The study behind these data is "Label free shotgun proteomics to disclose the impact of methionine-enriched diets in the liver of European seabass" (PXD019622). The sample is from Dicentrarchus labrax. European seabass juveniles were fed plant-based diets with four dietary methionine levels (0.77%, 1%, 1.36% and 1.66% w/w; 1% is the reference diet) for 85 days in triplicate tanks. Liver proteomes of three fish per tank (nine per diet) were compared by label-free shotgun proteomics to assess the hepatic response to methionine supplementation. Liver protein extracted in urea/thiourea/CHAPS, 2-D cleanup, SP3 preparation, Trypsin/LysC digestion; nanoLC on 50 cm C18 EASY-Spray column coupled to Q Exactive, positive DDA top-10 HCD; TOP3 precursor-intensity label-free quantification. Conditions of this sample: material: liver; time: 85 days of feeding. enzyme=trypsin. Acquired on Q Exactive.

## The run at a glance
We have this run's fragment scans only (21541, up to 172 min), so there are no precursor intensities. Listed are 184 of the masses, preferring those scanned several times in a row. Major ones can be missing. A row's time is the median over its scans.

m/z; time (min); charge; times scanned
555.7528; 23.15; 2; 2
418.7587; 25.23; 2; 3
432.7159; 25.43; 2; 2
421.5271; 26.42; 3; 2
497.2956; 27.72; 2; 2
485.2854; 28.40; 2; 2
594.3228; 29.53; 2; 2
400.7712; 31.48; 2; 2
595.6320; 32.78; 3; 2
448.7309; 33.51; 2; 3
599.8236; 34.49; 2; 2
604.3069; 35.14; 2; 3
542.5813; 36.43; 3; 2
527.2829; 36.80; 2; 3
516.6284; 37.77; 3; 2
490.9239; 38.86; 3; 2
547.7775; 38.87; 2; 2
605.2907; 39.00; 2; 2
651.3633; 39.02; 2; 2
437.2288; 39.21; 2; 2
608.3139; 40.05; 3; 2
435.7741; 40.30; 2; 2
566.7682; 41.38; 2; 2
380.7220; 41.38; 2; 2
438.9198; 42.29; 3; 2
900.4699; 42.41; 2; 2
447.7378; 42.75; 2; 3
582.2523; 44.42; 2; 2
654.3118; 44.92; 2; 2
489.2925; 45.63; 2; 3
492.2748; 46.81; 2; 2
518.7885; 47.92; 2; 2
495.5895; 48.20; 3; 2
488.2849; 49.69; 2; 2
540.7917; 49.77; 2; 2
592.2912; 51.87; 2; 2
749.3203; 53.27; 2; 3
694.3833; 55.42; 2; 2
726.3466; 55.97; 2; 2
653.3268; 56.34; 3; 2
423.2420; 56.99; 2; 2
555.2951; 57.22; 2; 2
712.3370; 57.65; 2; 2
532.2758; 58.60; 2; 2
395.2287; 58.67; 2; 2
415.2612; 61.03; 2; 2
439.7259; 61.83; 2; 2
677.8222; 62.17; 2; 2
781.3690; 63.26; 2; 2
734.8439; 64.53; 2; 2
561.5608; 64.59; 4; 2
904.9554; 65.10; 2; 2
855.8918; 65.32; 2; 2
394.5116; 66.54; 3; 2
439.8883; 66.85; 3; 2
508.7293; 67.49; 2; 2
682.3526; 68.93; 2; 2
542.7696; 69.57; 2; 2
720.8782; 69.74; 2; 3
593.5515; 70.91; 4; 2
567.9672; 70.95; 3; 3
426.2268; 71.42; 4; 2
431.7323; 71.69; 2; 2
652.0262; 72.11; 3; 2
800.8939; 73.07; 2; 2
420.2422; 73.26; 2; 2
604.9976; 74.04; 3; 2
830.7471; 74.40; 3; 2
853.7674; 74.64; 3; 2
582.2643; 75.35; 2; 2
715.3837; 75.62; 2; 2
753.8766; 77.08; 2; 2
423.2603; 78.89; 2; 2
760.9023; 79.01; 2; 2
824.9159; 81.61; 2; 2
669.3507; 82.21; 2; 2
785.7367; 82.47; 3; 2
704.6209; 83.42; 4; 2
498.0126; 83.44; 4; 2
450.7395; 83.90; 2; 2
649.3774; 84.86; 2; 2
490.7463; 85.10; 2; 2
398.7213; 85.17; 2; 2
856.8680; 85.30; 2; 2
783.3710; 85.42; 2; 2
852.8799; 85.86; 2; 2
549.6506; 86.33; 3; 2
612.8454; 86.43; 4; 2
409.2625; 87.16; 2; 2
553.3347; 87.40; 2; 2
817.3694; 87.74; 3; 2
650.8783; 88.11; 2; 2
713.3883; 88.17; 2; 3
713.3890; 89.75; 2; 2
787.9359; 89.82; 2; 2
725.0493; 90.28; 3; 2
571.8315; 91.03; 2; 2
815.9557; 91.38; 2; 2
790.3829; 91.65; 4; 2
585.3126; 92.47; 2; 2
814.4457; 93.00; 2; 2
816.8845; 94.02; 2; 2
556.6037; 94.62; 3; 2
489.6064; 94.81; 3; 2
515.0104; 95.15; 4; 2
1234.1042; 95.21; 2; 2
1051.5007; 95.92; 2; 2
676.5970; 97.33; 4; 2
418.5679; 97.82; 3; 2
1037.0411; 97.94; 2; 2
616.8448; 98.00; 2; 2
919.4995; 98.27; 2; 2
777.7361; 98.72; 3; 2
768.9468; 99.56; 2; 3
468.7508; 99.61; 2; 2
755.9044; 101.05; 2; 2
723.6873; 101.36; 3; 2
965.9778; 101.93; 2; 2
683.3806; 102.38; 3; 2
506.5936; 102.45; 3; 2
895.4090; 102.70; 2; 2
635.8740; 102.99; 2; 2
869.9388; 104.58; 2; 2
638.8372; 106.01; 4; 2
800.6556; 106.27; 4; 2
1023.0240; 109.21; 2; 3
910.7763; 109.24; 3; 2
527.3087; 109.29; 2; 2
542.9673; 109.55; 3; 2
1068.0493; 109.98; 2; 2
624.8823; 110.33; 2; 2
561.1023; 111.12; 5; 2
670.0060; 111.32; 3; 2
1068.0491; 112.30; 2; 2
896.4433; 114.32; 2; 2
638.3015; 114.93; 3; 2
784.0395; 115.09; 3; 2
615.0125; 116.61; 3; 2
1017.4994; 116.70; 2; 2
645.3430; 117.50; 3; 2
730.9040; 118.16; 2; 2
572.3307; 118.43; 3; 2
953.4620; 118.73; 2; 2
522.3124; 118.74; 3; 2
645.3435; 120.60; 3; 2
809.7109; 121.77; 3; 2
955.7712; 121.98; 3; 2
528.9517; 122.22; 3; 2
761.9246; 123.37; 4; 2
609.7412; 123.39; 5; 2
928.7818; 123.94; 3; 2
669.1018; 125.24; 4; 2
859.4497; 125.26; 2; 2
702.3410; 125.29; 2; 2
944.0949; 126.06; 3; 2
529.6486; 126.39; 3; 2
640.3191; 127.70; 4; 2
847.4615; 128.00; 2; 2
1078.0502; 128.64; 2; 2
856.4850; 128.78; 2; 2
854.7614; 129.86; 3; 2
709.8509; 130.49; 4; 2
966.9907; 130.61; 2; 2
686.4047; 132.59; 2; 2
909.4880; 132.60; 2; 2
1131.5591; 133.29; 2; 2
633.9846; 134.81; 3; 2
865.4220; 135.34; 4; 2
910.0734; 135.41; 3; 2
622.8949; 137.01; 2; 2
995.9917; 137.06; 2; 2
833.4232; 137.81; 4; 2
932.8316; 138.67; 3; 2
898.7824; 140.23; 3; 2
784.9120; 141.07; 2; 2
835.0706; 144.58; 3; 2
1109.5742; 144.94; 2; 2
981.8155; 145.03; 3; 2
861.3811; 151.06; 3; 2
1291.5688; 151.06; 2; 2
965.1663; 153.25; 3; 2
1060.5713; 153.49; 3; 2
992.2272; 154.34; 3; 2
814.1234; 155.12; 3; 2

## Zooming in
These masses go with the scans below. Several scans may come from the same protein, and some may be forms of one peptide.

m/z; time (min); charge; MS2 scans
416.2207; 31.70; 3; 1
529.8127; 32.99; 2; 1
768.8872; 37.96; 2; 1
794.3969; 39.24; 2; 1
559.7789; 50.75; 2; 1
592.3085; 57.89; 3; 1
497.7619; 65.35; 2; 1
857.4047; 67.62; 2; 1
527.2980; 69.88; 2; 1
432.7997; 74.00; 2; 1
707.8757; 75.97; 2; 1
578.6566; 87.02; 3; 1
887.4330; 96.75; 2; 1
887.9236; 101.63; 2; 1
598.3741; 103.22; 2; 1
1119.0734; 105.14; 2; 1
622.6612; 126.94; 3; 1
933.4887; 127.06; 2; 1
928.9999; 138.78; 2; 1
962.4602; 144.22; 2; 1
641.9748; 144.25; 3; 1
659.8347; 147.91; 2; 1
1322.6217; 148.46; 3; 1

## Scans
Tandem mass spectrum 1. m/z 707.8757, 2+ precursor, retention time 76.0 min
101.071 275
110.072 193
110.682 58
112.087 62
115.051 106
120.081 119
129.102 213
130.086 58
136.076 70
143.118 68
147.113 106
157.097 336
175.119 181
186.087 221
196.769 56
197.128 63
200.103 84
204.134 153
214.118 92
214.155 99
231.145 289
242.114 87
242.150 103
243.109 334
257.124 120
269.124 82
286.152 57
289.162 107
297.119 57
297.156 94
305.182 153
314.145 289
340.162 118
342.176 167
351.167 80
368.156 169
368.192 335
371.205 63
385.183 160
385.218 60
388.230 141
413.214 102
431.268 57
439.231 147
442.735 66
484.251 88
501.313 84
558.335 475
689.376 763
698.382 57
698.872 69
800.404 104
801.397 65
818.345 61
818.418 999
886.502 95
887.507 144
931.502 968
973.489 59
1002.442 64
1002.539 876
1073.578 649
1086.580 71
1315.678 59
Annotation: y(1) (175.12) | y(2) (289.16) | y(3) (388.23) | y(4) (501.31) | y(5) (558.34) | y(6) (689.38) | y(7) (818.42) | y(8) (931.50) | y(9) (1002.54) | y(10) (1073.58) | y(13) (1315.68) | b(2) (157.10) | b(3) (214.12) | b(4) (342.18) | b(5) (413.21) | b(6) (484.25) | y(3)-NH3 (371.21) | y(7)-H2O (800.40) | y(7)-NH3 (801.40) | a(2) (129.10) | a(5) (385.22) | precursor-H2O++ (698.87) | internal GG (115.05) | internal GQ (186.09) | internal QA (200.10) | internal GGQ (243.11) | internal GQA (257.12) | internal GGQA (314.15) | imm Q (101.07) | imm R-NH3 (112.09)
First choice: VGGQAALEMGLVNR
Confidence: almost certain
Protein: Enoyl CoA hydratase domain containing 2 (echdc2, A0A8P4G9I0)

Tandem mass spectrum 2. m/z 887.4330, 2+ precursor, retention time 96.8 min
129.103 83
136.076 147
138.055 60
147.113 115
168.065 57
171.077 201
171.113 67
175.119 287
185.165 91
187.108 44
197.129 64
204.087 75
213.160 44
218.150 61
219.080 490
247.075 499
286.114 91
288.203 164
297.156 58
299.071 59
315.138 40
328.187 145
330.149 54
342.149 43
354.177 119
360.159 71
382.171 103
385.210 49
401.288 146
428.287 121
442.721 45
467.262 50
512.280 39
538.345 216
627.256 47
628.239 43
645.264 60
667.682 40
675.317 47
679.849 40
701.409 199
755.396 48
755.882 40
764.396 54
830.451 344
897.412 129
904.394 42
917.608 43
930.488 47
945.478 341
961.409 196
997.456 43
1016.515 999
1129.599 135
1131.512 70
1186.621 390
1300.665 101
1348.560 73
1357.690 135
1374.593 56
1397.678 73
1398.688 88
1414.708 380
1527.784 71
Annotation: y(1) (175.12) | y(2) (288.20) | y(3) (401.29) | y(4) (538.35) | y(5) (701.41) | y(6) (830.45) | y(7) (945.48) | y(8) (1016.52) | y(9) (1129.60) | y(10) (1186.62) | y(11) (1300.67) | y(12) (1357.69) | y(13) (1414.71) | y(14) (1527.78) | y(14)++ (764.40) | b(2) (247.08) | b(3) (360.16) | b(7) (645.26) | y(13)-NH3 (1397.68) | y(14)-H2O++ (755.40) | y(14)-NH3++ (755.88) | b(3)-H2O (342.15) | b(7)-H2O (627.26) | b(7)-NH3 (628.24) | a(2) (219.08) | internal LG (171.11) | internal GGNG (286.11) | imm Y (136.08) | y(13)-NH3 isotope (1398.69)
First choice: DMLGGNGIADEYHIIR
Confidence: almost certain
Protein: Glutaryl-CoA dehydrogenase, mitochondrial (LOC127355965, A0A8C4NQ09)

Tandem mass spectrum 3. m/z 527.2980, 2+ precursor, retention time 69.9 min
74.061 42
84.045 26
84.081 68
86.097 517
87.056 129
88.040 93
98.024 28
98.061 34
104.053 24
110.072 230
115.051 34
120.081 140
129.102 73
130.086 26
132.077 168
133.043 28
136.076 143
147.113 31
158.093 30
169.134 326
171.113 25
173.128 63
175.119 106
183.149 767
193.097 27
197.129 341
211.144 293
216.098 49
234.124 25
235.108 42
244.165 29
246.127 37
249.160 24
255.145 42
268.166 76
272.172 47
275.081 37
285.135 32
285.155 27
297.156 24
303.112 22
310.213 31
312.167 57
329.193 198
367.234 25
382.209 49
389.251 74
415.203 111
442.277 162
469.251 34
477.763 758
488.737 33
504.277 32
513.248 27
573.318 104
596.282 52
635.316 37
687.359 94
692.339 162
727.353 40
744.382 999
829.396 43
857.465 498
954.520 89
Annotation: y(1) (175.12) | y(2) (272.17) | y(3) (329.19) | y(4) (442.28) | y(5) (573.32) | y(6) (687.36) | y(7) (744.38) | y(8) (857.47) | y(9) (954.52) | y(9)++ (477.76) | b(2) (197.13) | b(3) (310.21) | b(4) (367.23) | y(1)-NH3 (158.09) | y(2)-NH3 (255.15) | y(3)-NH3 (312.17) | y(7)-NH3 (727.35) | y(9)-NH3++ (469.25) | a(2) (169.13) | internal LG (171.11) | internal PL-CO (183.15) | internal PL (211.14) | internal PLG (268.17) | internal LGN (285.16) | internal GNM (303.11) | internal PLGN (382.21) | internal PLGNM (513.25) | imm L/I (86.10) | imm N (87.06) | imm M (104.05)
First choice: VPLGNMLGPR
Confidence: almost certain
Protein: Short-chain specific acyl-CoA dehydrogenase, mitochondrial (acads, A0A8C4H9R0)
Apparently also in the isolation window: NC[Carbamidomethyl]LTNFHGMDLTR, 3+, precursor 526.91. Ions: b(2) (275.08) | y(3) (389.25) | y(4) (504.28) | y(5) (635.32) | y(6) (692.34) | y(7) (829.40)

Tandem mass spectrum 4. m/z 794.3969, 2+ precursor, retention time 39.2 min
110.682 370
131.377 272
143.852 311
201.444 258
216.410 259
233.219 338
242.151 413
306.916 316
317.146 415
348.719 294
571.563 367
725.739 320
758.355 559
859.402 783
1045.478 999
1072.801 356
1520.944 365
Annotation: y(7) (758.36) | y(8) (859.40) | y(9) (1045.48) | b(3) (317.15)
First choice: TSQLIWTSSSNAHR
Confidence: highly likely
Protein: 3-keto-steroid reductase/17-beta-hydroxysteroid dehydrogenase 7 (hsd17b7, A0A8C4HDY4)

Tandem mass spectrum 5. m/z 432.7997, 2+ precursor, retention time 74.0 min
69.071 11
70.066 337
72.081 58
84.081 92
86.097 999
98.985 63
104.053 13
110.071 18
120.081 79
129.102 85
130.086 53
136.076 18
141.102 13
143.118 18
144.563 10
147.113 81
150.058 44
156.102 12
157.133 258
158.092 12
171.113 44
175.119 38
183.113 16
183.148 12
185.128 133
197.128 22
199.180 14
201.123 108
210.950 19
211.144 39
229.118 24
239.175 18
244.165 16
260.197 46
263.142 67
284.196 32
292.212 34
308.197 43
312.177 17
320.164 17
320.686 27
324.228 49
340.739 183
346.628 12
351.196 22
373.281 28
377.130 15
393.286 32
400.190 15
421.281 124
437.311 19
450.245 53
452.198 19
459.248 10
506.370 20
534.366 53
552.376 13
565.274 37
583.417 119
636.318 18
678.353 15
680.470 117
Annotation: y(1) (147.11) | y(2) (260.20) | y(3) (373.28) | y(5) (583.42) | y(5)++ (292.21) | y(6) (680.47) | y(6)++ (340.74) | b(2) (185.13) | y(1)-H2O (129.10) | y(1)-NH3 (130.09) | a(2) (157.13) | internal PL-CO (183.15) | internal PL (211.14) | internal PPL (308.20) | internal PLI (324.23) | internal PPLI (421.28) | internal PLII (437.31) | internal PPLII (534.37) | imm P (70.07) | imm K-NH3 (84.08) | imm L/I (86.10)
First choice: LAPPLIIK
Confidence: highly likely
Protein: Ornithine aminotransferase (oat, A0A8C4DZL8)

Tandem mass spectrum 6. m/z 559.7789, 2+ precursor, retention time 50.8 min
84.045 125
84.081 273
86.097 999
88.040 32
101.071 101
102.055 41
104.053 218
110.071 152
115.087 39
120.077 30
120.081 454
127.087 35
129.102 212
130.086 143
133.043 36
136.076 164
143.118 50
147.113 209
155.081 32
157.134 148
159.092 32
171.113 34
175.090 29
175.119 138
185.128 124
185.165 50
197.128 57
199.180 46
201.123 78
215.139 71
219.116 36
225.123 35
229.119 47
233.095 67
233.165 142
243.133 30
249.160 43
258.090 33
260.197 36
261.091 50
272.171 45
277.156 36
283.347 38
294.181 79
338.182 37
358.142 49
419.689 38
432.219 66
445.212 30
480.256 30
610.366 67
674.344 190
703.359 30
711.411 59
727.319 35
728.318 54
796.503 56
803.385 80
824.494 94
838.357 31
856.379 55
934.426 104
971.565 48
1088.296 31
Annotation: y(1) (175.12) | y(3) (432.22) | y(5) (674.34) | y(6) (803.39) | y(7) (934.43) | b(2) (185.13) | b(4) (445.21) | a(2) (157.13) | imm E-H2O (84.05) | imm L/I (86.10) | imm Q (101.07) | imm E (102.06) | imm M (104.05)
First choice: LAMELEQER
Confidence: almost certain
Protein: FERM domain-containing protein (LOC127378892, A0A8C4ILA5)

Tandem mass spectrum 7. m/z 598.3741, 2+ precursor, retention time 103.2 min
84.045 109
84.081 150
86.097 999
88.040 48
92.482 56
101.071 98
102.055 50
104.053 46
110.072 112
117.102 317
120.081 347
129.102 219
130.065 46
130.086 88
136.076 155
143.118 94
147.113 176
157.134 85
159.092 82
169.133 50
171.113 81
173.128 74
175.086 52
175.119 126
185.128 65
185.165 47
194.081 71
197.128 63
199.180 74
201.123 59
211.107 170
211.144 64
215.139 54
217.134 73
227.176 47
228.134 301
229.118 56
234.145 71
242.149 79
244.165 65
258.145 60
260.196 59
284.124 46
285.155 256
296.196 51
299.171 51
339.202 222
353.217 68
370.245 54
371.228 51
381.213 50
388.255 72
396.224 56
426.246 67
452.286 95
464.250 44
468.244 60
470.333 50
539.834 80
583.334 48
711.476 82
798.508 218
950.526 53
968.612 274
Annotation: y(1) (147.11) | y(2) (260.20) | y(3) (388.26) | y(6) (711.48) | y(7) (798.51) | y(9) (968.61) | b(2) (228.13) | b(3) (285.16) | y(1)-H2O (129.10) | y(1)-NH3 (130.09) | y(3)-H2O (370.25) | y(3)-NH3 (371.23) | y(10)-H2O++ (539.83) | b(2)-NH3 (211.11) | b(4)-NH3 (381.21) | b(5)-NH3 (468.24) | internal GL-CO (143.12) | internal GL (171.11) | internal LS-CO (173.13) | internal LS (201.12) | internal LP (211.14) | internal LQ (242.15) | internal GLS (258.15) | internal QGL (299.17) | internal PLQ (339.20) | internal LPLQ (452.29) | imm Q-NH3 (84.05) | imm K-NH3 (84.08) | imm L/I (86.10) | imm Q (101.07)
First choice: VQGLSLPLQLK
Confidence: almost certain
Protein: Large ribosomal subunit protein mL39 (mrpl39, A0A8C4GY68)

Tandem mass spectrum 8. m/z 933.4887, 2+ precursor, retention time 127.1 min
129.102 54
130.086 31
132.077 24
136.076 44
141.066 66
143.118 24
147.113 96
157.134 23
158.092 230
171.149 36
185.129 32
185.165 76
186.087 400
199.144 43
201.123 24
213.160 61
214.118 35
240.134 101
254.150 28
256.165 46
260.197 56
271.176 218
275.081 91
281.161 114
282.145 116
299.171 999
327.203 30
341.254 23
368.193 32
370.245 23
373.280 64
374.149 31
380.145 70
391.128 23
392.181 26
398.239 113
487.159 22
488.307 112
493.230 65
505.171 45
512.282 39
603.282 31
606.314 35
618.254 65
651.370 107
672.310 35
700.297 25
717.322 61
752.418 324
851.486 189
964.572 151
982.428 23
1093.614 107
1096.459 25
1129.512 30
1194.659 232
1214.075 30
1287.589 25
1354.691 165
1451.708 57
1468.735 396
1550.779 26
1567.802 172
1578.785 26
Annotation: y(1) (147.11) | y(2) (260.20) | y(3) (373.28) | y(4) (488.31) | y(5) (651.37) | y(6) (752.42) | y(7) (851.49) | y(8) (964.57) | y(9) (1093.61) | y(10) (1194.66) | y(11) (1354.69) | y(12) (1468.74) | y(13) (1567.80) | b(2) (186.09) | b(3) (299.17) | b(4) (398.24) | b(5) (512.28) | b(6) (672.31) | y(1)-H2O (129.10) | y(1)-NH3 (130.09) | y(12)-NH3 (1451.71) | y(13)-NH3 (1550.78) | b(3)-H2O (281.16) | b(3)-NH3 (282.15) | a(2) (158.09) | a(3) (271.18) | a(4) (370.25) | internal AL-CO (157.13) | internal AL (185.13) | internal LV-CO (185.17) | internal VT (201.12) | internal LV (213.16) | internal VN (214.12) | internal NC[Carbamidomethyl] (275.08) | internal LVN (327.20) | internal VNC[Carbamidomethyl] (374.15) | internal TYD (380.15) | internal C[Carbamidomethyl]TE (391.13) | internal YDL (392.18) | internal TYDL (493.23) | internal NC[Carbamidomethyl]TE (505.17) | imm Y (136.08)
First choice: NALVNC[Carbamidomethyl]TELVTYDLIK
Confidence: almost certain
Protein: Dicarboxylate carrier UCP2 (ucp1, A0A8C4F8S6)

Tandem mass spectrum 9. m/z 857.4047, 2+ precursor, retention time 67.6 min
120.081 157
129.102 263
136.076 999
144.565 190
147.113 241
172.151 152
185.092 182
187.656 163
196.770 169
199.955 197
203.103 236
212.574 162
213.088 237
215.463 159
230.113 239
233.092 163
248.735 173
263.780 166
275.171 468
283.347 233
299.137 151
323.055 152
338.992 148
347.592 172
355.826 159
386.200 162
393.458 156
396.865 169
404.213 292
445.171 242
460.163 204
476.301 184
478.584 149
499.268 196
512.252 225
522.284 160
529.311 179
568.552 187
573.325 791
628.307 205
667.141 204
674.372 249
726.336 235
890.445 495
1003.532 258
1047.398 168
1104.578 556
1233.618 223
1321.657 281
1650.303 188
Annotation: y(1) (147.11) | y(5) (573.33) | y(6) (674.37) | y(8) (890.45) | y(9) (1003.53) | y(10) (1104.58) | y(11) (1233.62) | y(1)-H2O (129.10) | b(2)-H2O (213.09) | a(2) (203.10) | imm Y (136.08)
First choice: ETYSETLESTPSLEK
Confidence: almost certain
Protein: inositol-polyphosphate 5-phosphatase (A0A8P4G8S7)

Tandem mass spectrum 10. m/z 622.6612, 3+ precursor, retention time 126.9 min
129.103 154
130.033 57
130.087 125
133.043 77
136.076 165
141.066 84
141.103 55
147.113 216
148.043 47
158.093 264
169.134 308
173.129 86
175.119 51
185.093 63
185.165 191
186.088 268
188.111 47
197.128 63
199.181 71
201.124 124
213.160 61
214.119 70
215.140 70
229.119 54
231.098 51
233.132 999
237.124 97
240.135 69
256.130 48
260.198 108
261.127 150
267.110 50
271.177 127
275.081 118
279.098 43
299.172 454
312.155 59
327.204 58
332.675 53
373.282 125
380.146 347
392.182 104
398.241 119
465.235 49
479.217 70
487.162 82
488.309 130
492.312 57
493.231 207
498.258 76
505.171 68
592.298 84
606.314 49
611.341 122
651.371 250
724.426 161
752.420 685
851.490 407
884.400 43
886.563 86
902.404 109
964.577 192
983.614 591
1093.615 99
Same neutral mass as scan 8, at another charge and at about the same time. The peaks in common include that scan's y(2), y(3), y(4), y(5), y(6), y(7), y(8) and y(9).
Annotation: y(1) (147.11) | y(2) (260.20) | y(3) (373.28) | y(4) (488.31) | y(5) (651.37) | y(6) (752.42) | y(7) (851.49) | y(8) (964.58) | y(9) (1093.62) | b(2) (186.09) | b(3) (299.17) | b(4) (398.24) | b(8) (902.40) | y(1)-H2O (129.10) | y(1)-NH3 (130.09) | b(8)-H2O (884.40) | a(2) (158.09) | a(3) (271.18) | internal VT-CO (173.13) | internal LV-CO (185.17) | internal VT (201.12) | internal LV (213.16) | internal VN (214.12) | internal DL (229.12) | internal TE (231.10) | internal NC[Carbamidomethyl] (275.08) | internal YD (279.10) | internal LVN (327.20) | internal TYD (380.15) | internal YDL (392.18) | internal VTYD (479.22) | internal TYDL (493.23) | internal NC[Carbamidomethyl]TE (505.17) | imm C(cam) (133.04) | imm Y (136.08)
First choice: NALVNC[Carbamidomethyl]TELVTYDLIK
Confidence: almost certain
Protein: Dicarboxylate carrier UCP2 (ucp1, A0A8C4F8S6)

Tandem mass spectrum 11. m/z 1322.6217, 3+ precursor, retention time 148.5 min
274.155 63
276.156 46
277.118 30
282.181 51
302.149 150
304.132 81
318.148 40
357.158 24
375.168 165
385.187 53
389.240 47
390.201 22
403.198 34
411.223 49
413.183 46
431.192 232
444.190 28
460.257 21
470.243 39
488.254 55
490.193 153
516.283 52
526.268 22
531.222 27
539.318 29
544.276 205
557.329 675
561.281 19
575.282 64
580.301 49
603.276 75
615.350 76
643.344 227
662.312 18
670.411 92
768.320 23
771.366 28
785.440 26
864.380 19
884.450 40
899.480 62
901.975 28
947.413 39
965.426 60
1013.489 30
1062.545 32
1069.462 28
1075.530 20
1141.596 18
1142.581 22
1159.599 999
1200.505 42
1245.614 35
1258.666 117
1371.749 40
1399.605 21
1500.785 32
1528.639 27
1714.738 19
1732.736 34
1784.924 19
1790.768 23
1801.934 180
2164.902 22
Annotation: y(2) (276.16) | y(3) (389.24) | y(5) (557.33) | y(6) (670.41) | y(7) (785.44) | y(8) (899.48) | y(9) (1062.55) | y(10) (1159.60) | y(10)++ (580.30) | y(11) (1258.67) | y(12) (1371.75) | y(13) (1500.79) | y(16) (1801.93) | b(3) (304.13) | b(4) (375.17) | b(5) (488.25) | b(6) (575.28) | b(7) (662.31) | b(10) (965.43) | b(14) (1399.61) | b(15) (1528.64) | b(17) (1732.74) | b(21) (2164.90) | y(5)-H2O (539.32) | y(10)-H2O (1141.60) | y(10)-NH3 (1142.58) | y(16)-NH3 (1784.92) | b(4)-H2O (357.16) | b(5)-H2O (470.24) | b(10)-H2O (947.41) | b(17)-H2O (1714.74) | a(5) (460.26) | internal FE (277.12) | internal IPA (282.18) | internal FGP (302.15) | internal FEL (390.20) | internal PALE (411.22) | internal PGFE (431.19) | internal PYND (490.19) | internal PGFEL (544.28) | internal PYNDI (603.28) | internal PGFELV (643.34)
First choice: TMAAISSSTDPSSYEGFGPFMPGFELVPYNDIPALEK
Confidence: almost certain
Protein: Ornithine aminotransferase (oat, A0A8C4DZL8)

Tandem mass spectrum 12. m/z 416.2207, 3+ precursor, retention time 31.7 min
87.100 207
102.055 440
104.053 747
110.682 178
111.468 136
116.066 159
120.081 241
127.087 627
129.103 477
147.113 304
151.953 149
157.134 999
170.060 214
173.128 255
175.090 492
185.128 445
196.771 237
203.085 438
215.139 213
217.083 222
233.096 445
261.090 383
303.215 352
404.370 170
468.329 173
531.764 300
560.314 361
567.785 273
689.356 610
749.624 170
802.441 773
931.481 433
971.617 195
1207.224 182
Relative to scan 6, this peptide measures about 128.10 Da heavier. Shared peaks include that scan's b(2). Moved by the same mass: scan 6's y(1) to 303.22 (y(2) here), y(3) to 560.31 (y(4) here), y(5) to 802.44 (y(6) here), y(6) to 931.48 (y(7) here).
Annotation: y(1) (147.11) | y(2) (303.22) | y(4) (560.31) | y(5) (689.36) | y(6) (802.44) | y(7) (931.48) | y(8)++ (531.76) | b(2) (185.13) | y(1)-H2O (129.10) | a(2) (157.13) | internal AM-CO (175.09) | internal AM (203.09) | internal ME-CO (233.10) | internal ME (261.09) | imm E (102.06) | imm M (104.05)
First choice: LAMELEQERK
Confidence: almost certain
Protein: FERM domain-containing protein (LOC127378892, A0A8C4ILA5)

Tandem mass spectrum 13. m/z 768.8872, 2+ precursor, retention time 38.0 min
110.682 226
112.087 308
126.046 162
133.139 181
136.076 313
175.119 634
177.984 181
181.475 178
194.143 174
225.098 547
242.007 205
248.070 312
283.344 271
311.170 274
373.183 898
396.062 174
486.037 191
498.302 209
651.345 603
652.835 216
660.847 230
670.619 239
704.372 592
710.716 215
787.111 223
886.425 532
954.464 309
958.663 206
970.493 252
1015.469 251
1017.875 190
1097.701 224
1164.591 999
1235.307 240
Annotation: y(1) (175.12) | y(5) (651.35) | y(10) (1164.59) | y(11)++ (660.85) | b(3) (373.18) | b(8) (886.43) | b(9) (1015.47) | imm R-NH3 (112.09) | imm Y (136.08)
First choice: SERPLTSDEIYAR
Confidence: almost certain
Protein: Ornithine aminotransferase (oat, A0A8C4DZL8)

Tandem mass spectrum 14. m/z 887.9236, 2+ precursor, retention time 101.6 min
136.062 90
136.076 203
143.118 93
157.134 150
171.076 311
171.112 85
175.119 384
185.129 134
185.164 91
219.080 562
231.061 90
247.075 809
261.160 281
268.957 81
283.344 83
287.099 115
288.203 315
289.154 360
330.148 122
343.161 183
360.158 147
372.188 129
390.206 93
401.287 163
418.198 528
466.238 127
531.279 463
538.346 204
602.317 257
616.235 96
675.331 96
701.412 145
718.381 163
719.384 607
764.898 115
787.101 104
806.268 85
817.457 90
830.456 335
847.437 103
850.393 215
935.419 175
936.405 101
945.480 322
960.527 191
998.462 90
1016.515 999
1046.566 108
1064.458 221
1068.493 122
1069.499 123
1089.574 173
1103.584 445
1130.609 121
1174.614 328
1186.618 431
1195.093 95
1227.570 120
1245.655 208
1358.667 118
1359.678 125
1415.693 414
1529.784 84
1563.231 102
Compared with scan 2, the neutral mass is about 0.98 Da heavier. Recurring here: scan 2's y(2), y(3), y(4), y(5), y(6), y(7), y(8) and y(10). Moved by the same mass, divided by the ion's charge: that scan's y(12) to 1358.67, y(13) to 1415.69, y(14)++ to 764.90.
Annotation: y(1) (175.12) | y(2) (288.20) | y(3) (401.29) | y(4) (538.35) | y(5) (701.41) | y(6) (830.46) | y(7) (945.48) | y(8) (1016.52) | y(10) (1186.62) | y(12) (1358.67) | y(13) (1415.69) | y(14)++ (764.90) | b(2) (247.08) | b(3) (360.16) | a(2) (219.08) | internal LG-CO (143.12) | internal IA-CO (157.13) | internal LG (171.11) | internal IA (185.13) | internal GGN[Deamidated]G (287.10) | internal LGGN[Deamidated] (343.16) | imm Y (136.08) | y(12) isotope (1359.68)
First choice: DMLGGN[Deamidated]GIADEYHIIR
Confidence: almost certain
Protein: Glutaryl-CoA dehydrogenase, mitochondrial (LOC127355965, A0A8C4NQ09)

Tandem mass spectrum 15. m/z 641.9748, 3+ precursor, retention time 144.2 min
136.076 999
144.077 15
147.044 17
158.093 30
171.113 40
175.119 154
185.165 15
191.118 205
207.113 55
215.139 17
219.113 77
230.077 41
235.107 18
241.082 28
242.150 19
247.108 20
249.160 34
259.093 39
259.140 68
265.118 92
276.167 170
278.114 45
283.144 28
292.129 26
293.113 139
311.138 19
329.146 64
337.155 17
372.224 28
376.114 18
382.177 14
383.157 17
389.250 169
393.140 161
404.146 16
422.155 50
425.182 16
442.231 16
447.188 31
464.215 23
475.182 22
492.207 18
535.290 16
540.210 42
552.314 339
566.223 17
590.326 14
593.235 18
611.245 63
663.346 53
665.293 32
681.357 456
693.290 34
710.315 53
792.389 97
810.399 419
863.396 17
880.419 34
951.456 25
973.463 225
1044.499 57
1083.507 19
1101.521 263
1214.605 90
Annotation: y(1) (175.12) | y(2) (276.17) | y(3) (389.25) | y(4) (552.31) | y(5) (681.36) | y(6) (810.40) | y(7) (973.46) | y(8) (1044.50) | y(9) (1101.52) | y(10) (1214.61) | b(2) (219.11) | b(3) (382.18) | b(5) (611.25) | b(6) (710.32) | b(8) (880.42) | b(9) (951.46) | y(1)-NH3 (158.09) | y(2)-NH3 (259.14) | y(3)-NH3 (372.22) | y(4)-NH3 (535.29) | y(5)-H2O (663.35) | y(6)-H2O (792.39) | y(9)-H2O (1083.51) | b(5)-H2O (593.24) | b(6)-NH3 (693.29) | b(8)-NH3 (863.40) | a(2) (191.12) | internal LG (171.11) | internal AY-CO (207.11) | internal IT (215.14) | internal ND (230.08) | internal AY (235.11) | internal EE-H2O (241.08) | internal LGA (242.15) | internal EE (259.09) | internal YE-CO (265.12) | internal YN (278.11) | internal FY-CO (283.14) | internal GAY (292.13) | internal YE (293.11) | internal FY (311.14) | internal NDV (329.15) | internal YND (393.14) | internal YEE-H2O (404.15) | internal YEE (422.16) | internal FYN (425.18) | internal NDVL (442.23) | internal YNDV (492.21) | internal FYND (540.21) | imm Y (136.08)
First choice: AFYNDVLGAYEEYITR
Confidence: almost certain
Protein: Ornithine aminotransferase (oat, A0A8C4DZL8)

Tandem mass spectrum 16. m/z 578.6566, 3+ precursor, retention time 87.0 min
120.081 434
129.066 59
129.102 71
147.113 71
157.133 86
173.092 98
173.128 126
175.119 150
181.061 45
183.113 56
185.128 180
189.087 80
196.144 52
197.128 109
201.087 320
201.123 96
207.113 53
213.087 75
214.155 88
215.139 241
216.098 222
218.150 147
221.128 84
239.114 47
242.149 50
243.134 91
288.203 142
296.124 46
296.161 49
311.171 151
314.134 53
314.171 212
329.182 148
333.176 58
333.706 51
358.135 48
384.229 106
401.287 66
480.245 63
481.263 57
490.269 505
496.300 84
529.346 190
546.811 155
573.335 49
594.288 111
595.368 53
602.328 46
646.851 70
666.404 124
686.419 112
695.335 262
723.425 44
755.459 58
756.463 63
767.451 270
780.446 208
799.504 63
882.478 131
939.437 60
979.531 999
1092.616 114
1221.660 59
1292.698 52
Annotation: y(1) (175.12) | y(2) (288.20) | y(3) (401.29) | y(4) (529.35) | y(5) (666.40) | y(5)++ (333.71) | y(6) (767.45) | y(6)++ (384.23) | y(7) (882.48) | y(8) (979.53) | y(8)++ (490.27) | y(9) (1092.62) | y(9)++ (546.81) | y(10) (1221.66) | y(11) (1292.70) | y(11)++ (646.85) | b(2) (201.12) | b(3) (329.18) | y(8)-H2O++ (481.26) | y(10)-H2O++ (602.33) | b(2)-H2O (183.11) | b(3)-H2O (311.17) | a(2) (173.13) | internal LA-CO (157.13) | internal AE-CO (173.09) | internal LA (185.13) | internal AE (201.09) | internal PD (213.09) | internal QL-CO (214.16) | internal EL-CO (215.14) | internal SQ (216.10) | internal TH (239.11) | internal QL (242.15) | internal EL (243.13) | internal PDT-H2O (296.12) | internal LAE-H2O (296.16) | internal PDT (314.13) | internal LAE (314.17)
First choice: LSQLAELPDTHQLLR
Confidence: almost certain
Protein: Short-chain specific acyl-CoA dehydrogenase, mitochondrial (acads, A0A8C4H9R0)

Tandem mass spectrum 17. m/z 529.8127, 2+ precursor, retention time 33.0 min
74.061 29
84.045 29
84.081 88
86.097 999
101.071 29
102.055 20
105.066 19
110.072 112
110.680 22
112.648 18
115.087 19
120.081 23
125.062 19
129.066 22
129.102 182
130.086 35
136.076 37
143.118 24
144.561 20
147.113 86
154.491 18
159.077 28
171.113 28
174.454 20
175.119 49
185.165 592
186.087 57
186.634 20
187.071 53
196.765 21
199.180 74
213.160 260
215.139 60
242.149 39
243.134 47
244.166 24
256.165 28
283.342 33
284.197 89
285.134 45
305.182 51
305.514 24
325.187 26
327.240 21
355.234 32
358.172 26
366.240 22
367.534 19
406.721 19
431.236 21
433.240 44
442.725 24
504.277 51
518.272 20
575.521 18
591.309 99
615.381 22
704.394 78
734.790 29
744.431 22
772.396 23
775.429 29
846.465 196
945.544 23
Annotation: y(1) (147.11) | y(3) (305.18) | y(4) (433.24) | y(5) (504.28) | y(6) (591.31) | y(7) (704.39) | y(8) (775.43) | y(9) (846.47) | y(10) (945.54) | b(2) (213.16) | b(3) (284.20) | b(4) (355.23) | y(1)-H2O (129.10) | y(1)-NH3 (130.09) | a(2) (185.17) | a(4) (327.24) | internal VA-CO (143.12) | internal SA (159.08) | internal VA (171.11) | internal VAA (242.15) | internal AAL (256.17) | internal SAQA (358.17) | imm Q-NH3 (84.05) | imm K-NH3 (84.08) | imm L/I (86.10) | imm Q (101.07)
First choice: IVAALSAQASK
Confidence: almost certain
Protein: Ornithine aminotransferase (oat, A0A8C4DZL8)

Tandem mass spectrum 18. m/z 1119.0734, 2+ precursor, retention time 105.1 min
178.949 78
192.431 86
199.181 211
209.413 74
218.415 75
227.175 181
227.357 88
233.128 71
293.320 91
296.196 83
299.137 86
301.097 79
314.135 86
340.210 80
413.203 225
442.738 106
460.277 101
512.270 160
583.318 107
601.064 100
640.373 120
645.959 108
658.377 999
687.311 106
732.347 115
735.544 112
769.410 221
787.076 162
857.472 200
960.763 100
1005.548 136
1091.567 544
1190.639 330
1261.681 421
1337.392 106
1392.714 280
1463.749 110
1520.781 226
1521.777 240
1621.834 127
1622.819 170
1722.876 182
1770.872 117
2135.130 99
Annotation: y(4) (460.28) | y(6) (658.38) | y(8) (857.47) | y(10) (1091.57) | y(11) (1190.64) | y(12) (1261.68) | y(13) (1392.71) | y(14) (1463.75) | y(15) (1520.78) | y(16) (1621.83) | y(17) (1722.88) | b(2) (227.18) | y(6)-H2O (640.37) | y(7)-NH3 (769.41) | a(2) (199.18) | internal PTD (314.14) | internal PTDV (413.20) | internal PTDVV (512.27) | y(15) isotope (1521.78)
First choice: ILAGC[Carbamidomethyl]TTGAMAVSFAQPTDVVK
Confidence: almost certain
Protein: Dicarboxylate carrier UCP2 (ucp1, A0A8C4F8S6)

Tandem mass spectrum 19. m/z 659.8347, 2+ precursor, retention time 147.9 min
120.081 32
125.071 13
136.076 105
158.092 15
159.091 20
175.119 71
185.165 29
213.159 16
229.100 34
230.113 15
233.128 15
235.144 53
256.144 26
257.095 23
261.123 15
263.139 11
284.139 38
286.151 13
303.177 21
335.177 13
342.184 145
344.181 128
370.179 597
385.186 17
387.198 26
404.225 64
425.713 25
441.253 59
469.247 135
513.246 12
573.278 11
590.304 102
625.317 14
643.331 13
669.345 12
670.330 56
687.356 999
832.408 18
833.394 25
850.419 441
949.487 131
Annotation: y(1) (175.12) | y(2) (303.18) | y(3) (404.23) | y(4) (590.30) | y(5) (687.36) | y(5)++ (344.18) | y(6) (850.42) | y(6)++ (425.71) | y(7) (949.49) | b(2) (257.10) | b(3) (370.18) | b(4) (469.25) | y(1)-NH3 (158.09) | y(2)-NH3 (286.15) | y(3)-NH3 (387.20) | y(4)-NH3 (573.28) | y(5)-H2O (669.35) | y(5)-NH3 (670.33) | y(5)-H2O++ (335.18) | y(6)-H2O (832.41) | y(6)-NH3 (833.39) | a(2) (229.10) | a(3) (342.18) | a(4) (441.25) | internal IV-CO (185.17) | internal IV (213.16) | internal TQ (230.11) | internal YP-CO (233.13) | internal VY-CO (235.14) | internal PW-CO (256.14) | internal YP (261.12) | internal VY (263.14) | internal PW (284.14) | internal PWT (385.19) | internal PWTQ (513.25) | imm Y (136.08) | imm W (159.09)
First choice: C[Pyro-carbamidomethyl]LIVYPWTQR
Confidence: more likely than not
Protein: Hemoglobin beta embryonic-2 (LOC127373149, A0A1L6V011) (or a close relative), if the peptide is right

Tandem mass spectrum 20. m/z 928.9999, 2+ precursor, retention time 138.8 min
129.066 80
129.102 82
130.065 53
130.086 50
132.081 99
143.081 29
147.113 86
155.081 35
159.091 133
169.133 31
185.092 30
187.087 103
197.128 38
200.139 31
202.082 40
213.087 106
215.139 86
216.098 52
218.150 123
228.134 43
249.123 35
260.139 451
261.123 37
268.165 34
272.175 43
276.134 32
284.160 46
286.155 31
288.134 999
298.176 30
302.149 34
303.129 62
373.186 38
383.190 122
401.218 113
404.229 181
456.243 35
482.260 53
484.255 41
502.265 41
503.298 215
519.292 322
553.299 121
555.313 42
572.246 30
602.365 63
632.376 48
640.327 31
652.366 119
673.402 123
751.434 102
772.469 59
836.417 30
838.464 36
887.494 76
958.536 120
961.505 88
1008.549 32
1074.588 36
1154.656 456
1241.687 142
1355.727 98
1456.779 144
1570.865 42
Annotation: y(1) (147.11) | y(2) (218.15) | y(3) (404.23) | y(4) (503.30) | y(5) (602.37) | y(6) (673.40) | y(7) (772.47) | y(8) (887.49) | y(9) (958.54) | y(11) (1154.66) | y(12) (1241.69) | y(13) (1355.73) | y(14) (1456.78) | b(2) (288.13) | b(3) (401.22) | b(4) (502.27) | y(1)-H2O (129.10) | y(1)-NH3 (130.09) | y(2)-H2O (200.14) | b(4)-H2O (484.26) | a(2) (260.14) | internal PV-CO (169.13) | internal SP (185.09) | internal PV (197.13) | internal NS (202.08) | internal IT (215.14) | internal TN (216.10) | internal PVA (268.17) | internal SPV (284.16) | internal VW (286.16) | internal TNS (303.13) | internal PVAD (383.19) | internal PVADV (482.26) | internal PVADVA (553.30) | imm W (159.09)
First choice: TWITNSPVADVAVVWAK
Confidence: almost certain
Protein: Glutaryl-CoA dehydrogenase, mitochondrial (LOC127355965, A0A8C4NQ09)

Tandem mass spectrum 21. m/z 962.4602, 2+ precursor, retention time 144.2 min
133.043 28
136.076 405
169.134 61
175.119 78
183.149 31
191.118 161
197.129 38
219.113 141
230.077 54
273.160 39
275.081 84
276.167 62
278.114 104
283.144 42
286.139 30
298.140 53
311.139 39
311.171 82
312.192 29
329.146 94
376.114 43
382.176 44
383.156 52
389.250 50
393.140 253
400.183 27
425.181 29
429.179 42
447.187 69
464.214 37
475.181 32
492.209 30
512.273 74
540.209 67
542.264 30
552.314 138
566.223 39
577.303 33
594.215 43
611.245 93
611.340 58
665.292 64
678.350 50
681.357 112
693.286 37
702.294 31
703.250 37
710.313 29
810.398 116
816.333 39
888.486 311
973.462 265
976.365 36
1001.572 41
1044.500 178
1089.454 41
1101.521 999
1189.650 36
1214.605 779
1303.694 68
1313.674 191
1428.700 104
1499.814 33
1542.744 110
The same neutral mass as scan 15, in a different charge state and at about the same time. Shared peaks include that scan's y(3), y(4), y(5), y(6), y(7), y(8), y(9) and y(10).
Annotation: y(1) (175.12) | y(2) (276.17) | y(3) (389.25) | y(4) (552.31) | y(5) (681.36) | y(6) (810.40) | y(7) (973.46) | y(8) (1044.50) | y(9) (1101.52) | y(10) (1214.61) | y(11) (1313.67) | y(12) (1428.70) | y(13) (1542.74) | b(2) (219.11) | b(3) (382.18) | b(5) (611.25) | b(6) (710.31) | y(9)-H2O++ (542.26) | b(5)-NH3 (594.22) | b(6)-NH3 (693.29) | a(2) (191.12) | internal ND (230.08) | internal YN (278.11) | internal FY-CO (283.14) | internal FY (311.14) | internal NDV (329.15) | internal YND (393.14) | internal FYN (425.18) | internal YNDV (492.21) | internal FYND (540.21) | imm Y (136.08)
First choice: AFYNDVLGAYEEYITR
Confidence: almost certain
Protein: Ornithine aminotransferase (oat, A0A8C4DZL8)

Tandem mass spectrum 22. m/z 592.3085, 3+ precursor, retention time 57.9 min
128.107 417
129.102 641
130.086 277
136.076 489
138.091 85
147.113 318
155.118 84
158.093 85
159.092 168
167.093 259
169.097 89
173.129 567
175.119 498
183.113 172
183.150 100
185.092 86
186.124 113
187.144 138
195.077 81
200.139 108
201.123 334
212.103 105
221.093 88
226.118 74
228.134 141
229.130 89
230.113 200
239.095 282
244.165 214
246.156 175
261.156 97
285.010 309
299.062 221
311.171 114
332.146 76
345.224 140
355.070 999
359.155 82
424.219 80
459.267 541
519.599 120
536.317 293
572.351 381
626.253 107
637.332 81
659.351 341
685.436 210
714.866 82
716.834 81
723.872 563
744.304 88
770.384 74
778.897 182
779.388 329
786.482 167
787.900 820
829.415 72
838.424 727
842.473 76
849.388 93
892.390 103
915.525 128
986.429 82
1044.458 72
Annotation: y(1) (175.12) | y(2) (246.16) | y(3) (345.22) | y(4) (459.27) | y(5) (572.35) | y(6) (685.44) | y(7) (786.48) | y(8) (915.53) | y(9)++ (536.32) | y(11)++ (659.35) | y(12)++ (723.87) | y(13)++ (787.90) | y(14)++ (838.42) | b(2) (201.12) | y(1)-NH3 (158.09) | y(2)-NH3 (229.13) | y(12)-H2O++ (714.87) | y(13)-H2O++ (778.90) | y(13)-NH3++ (779.39) | y(14)-H2O++ (829.42) | b(2)-H2O (183.11) | b(3)-H2O (311.17) | a(2) (173.13) | internal IN-CO (200.14) | internal TQ-H2O (212.10) | internal IN (228.13) | internal TQ (230.11) | internal TQE (359.16)
First choice: VTQEMDRETLINVAR
Confidence: almost certain
Protein: T-complex protein 1 subunit zeta (cct6a, A0A8C4IQT0)

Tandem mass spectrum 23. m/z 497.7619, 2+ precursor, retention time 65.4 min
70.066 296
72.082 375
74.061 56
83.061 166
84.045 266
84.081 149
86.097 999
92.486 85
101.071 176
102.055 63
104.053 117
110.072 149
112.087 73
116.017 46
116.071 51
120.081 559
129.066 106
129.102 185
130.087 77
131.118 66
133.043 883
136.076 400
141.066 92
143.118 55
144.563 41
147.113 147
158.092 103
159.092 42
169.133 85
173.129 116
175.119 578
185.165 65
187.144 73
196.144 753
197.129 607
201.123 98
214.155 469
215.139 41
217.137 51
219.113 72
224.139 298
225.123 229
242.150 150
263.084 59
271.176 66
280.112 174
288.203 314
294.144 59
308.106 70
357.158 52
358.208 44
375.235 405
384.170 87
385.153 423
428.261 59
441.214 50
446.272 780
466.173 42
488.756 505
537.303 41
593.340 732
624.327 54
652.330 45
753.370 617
Annotation: y(1) (175.12) | y(2) (288.20) | y(3) (375.24) | y(4) (446.27) | y(5) (593.34) | y(6) (753.37) | b(2) (242.15) | y(1)-NH3 (158.09) | y(2)-NH3 (271.18) | y(3)-NH3 (358.21) | y(4)-H2O (428.26) | b(2)-H2O (224.14) | b(2)-NH3 (225.12) | b(3)-H2O (384.17) | b(3)-NH3 (385.15) | a(1) (101.07) | a(2) (214.16) | precursor-H2O++ (488.76) | internal SI-CO (173.13) | internal SI (201.12) | internal FA (219.11) | internal C[Carbamidomethyl]F-CO (280.11) | internal C[Carbamidomethyl]F (308.11) | internal C[Carbamidomethyl]FAS (466.17) | imm Q-NH3 (84.05) | imm L/I (86.10) | imm R-NH3 (112.09) | imm F (120.08) | imm C(cam) (133.04)
First choice: QLC[Carbamidomethyl]FASIR
Confidence: almost certain
Protein: Dicarboxylate carrier UCP2 (ucp1, A0A8C4F8S6)

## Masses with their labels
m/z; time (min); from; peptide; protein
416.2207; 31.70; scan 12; LAMELEQERK; FERM domain-containing protein (A0A8C4ILA5)
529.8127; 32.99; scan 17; IVAALSAQASK; oat
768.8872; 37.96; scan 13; SERPLTSDEIYAR; oat
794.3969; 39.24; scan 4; TSQLIWTSSSNAHR; hsd17b7
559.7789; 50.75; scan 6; LAMELEQER; FERM domain-containing protein (A0A8C4ILA5)
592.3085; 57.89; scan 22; VTQEMDRETLINVAR; cct6a
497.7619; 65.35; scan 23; QLC[Carbamidomethyl]FASIR; ucp1
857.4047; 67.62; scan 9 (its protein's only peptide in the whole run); ETYSETLESTPSLEK; inositol-polyphosphate 5-phosphatase (A0A8P4G8S7) (rests on one peptide)
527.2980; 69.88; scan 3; VPLGNMLGPR; acads
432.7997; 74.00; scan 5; LAPPLIIK; oat
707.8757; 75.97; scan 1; VGGQAALEMGLVNR; echdc2
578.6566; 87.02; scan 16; LSQLAELPDTHQLLR; acads
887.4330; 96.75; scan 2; DMLGGNGIADEYHIIR; Glutaryl-CoA dehydrogenase, mitochondrial (A0A8C4NQ09)
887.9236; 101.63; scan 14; DMLGGN[Deamidated]GIADEYHIIR; Glutaryl-CoA dehydrogenase, mitochondrial (A0A8C4NQ09)
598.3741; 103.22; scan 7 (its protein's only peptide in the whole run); VQGLSLPLQLK; mrpl39 (rests on one peptide)
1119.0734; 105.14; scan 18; ILAGC[Carbamidomethyl]TTGAMAVSFAQPTDVVK; ucp1
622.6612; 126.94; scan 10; NALVNC[Carbamidomethyl]TELVTYDLIK; ucp1
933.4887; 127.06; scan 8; NALVNC[Carbamidomethyl]TELVTYDLIK; ucp1
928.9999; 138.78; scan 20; TWITNSPVADVAVVWAK; Glutaryl-CoA dehydrogenase, mitochondrial (A0A8C4NQ09)
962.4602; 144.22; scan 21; AFYNDVLGAYEEYITR; oat
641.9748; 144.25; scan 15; AFYNDVLGAYEEYITR; oat
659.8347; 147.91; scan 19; C[Pyro-carbamidomethyl]LIVYPWTQR (uncertain); Hemoglobin beta embryonic-2 (A0A1L6V011) (or a close relative), if the peptide is right
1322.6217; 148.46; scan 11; TMAAISSSTDPSSYEGFGPFMPGFELVPYNDIPALEK; oat

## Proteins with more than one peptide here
- Scans 2, 14 and 20: 2 peptides of Glutaryl-CoA dehydrogenase, mitochondrial (LOC127355965, A0A8C4NQ09). These scans cover residues 213-229 and 389-404 of its 440 residues.
- Scans 3 and 16: 2 peptides of Short-chain specific acyl-CoA dehydrogenase, mitochondrial (acads, A0A8C4H9R0). These scans cover residues 38-52 and 258-267 of its 422 residues.
- Scans 5, 11, 13, 15, 17 and 21: 5 peptides of Ornithine aminotransferase (oat, A0A8C4DZL8). These scans cover residues 39-51, 102-112, 119-134, 186-222 and 419-426 of its 444 residues.
- Scans 6 and 12: 2 peptides of FERM domain-containing protein (LOC127378892, A0A8C4ILA5). These scans cover residues 377-386 of its 587 residues.
- Scans 8, 10, 18 and 23: 3 peptides of Dicarboxylate carrier UCP2 (ucp1, A0A8C4F8S6). These scans cover residues 85-92, 116-137 and 183-198 of its 310 residues.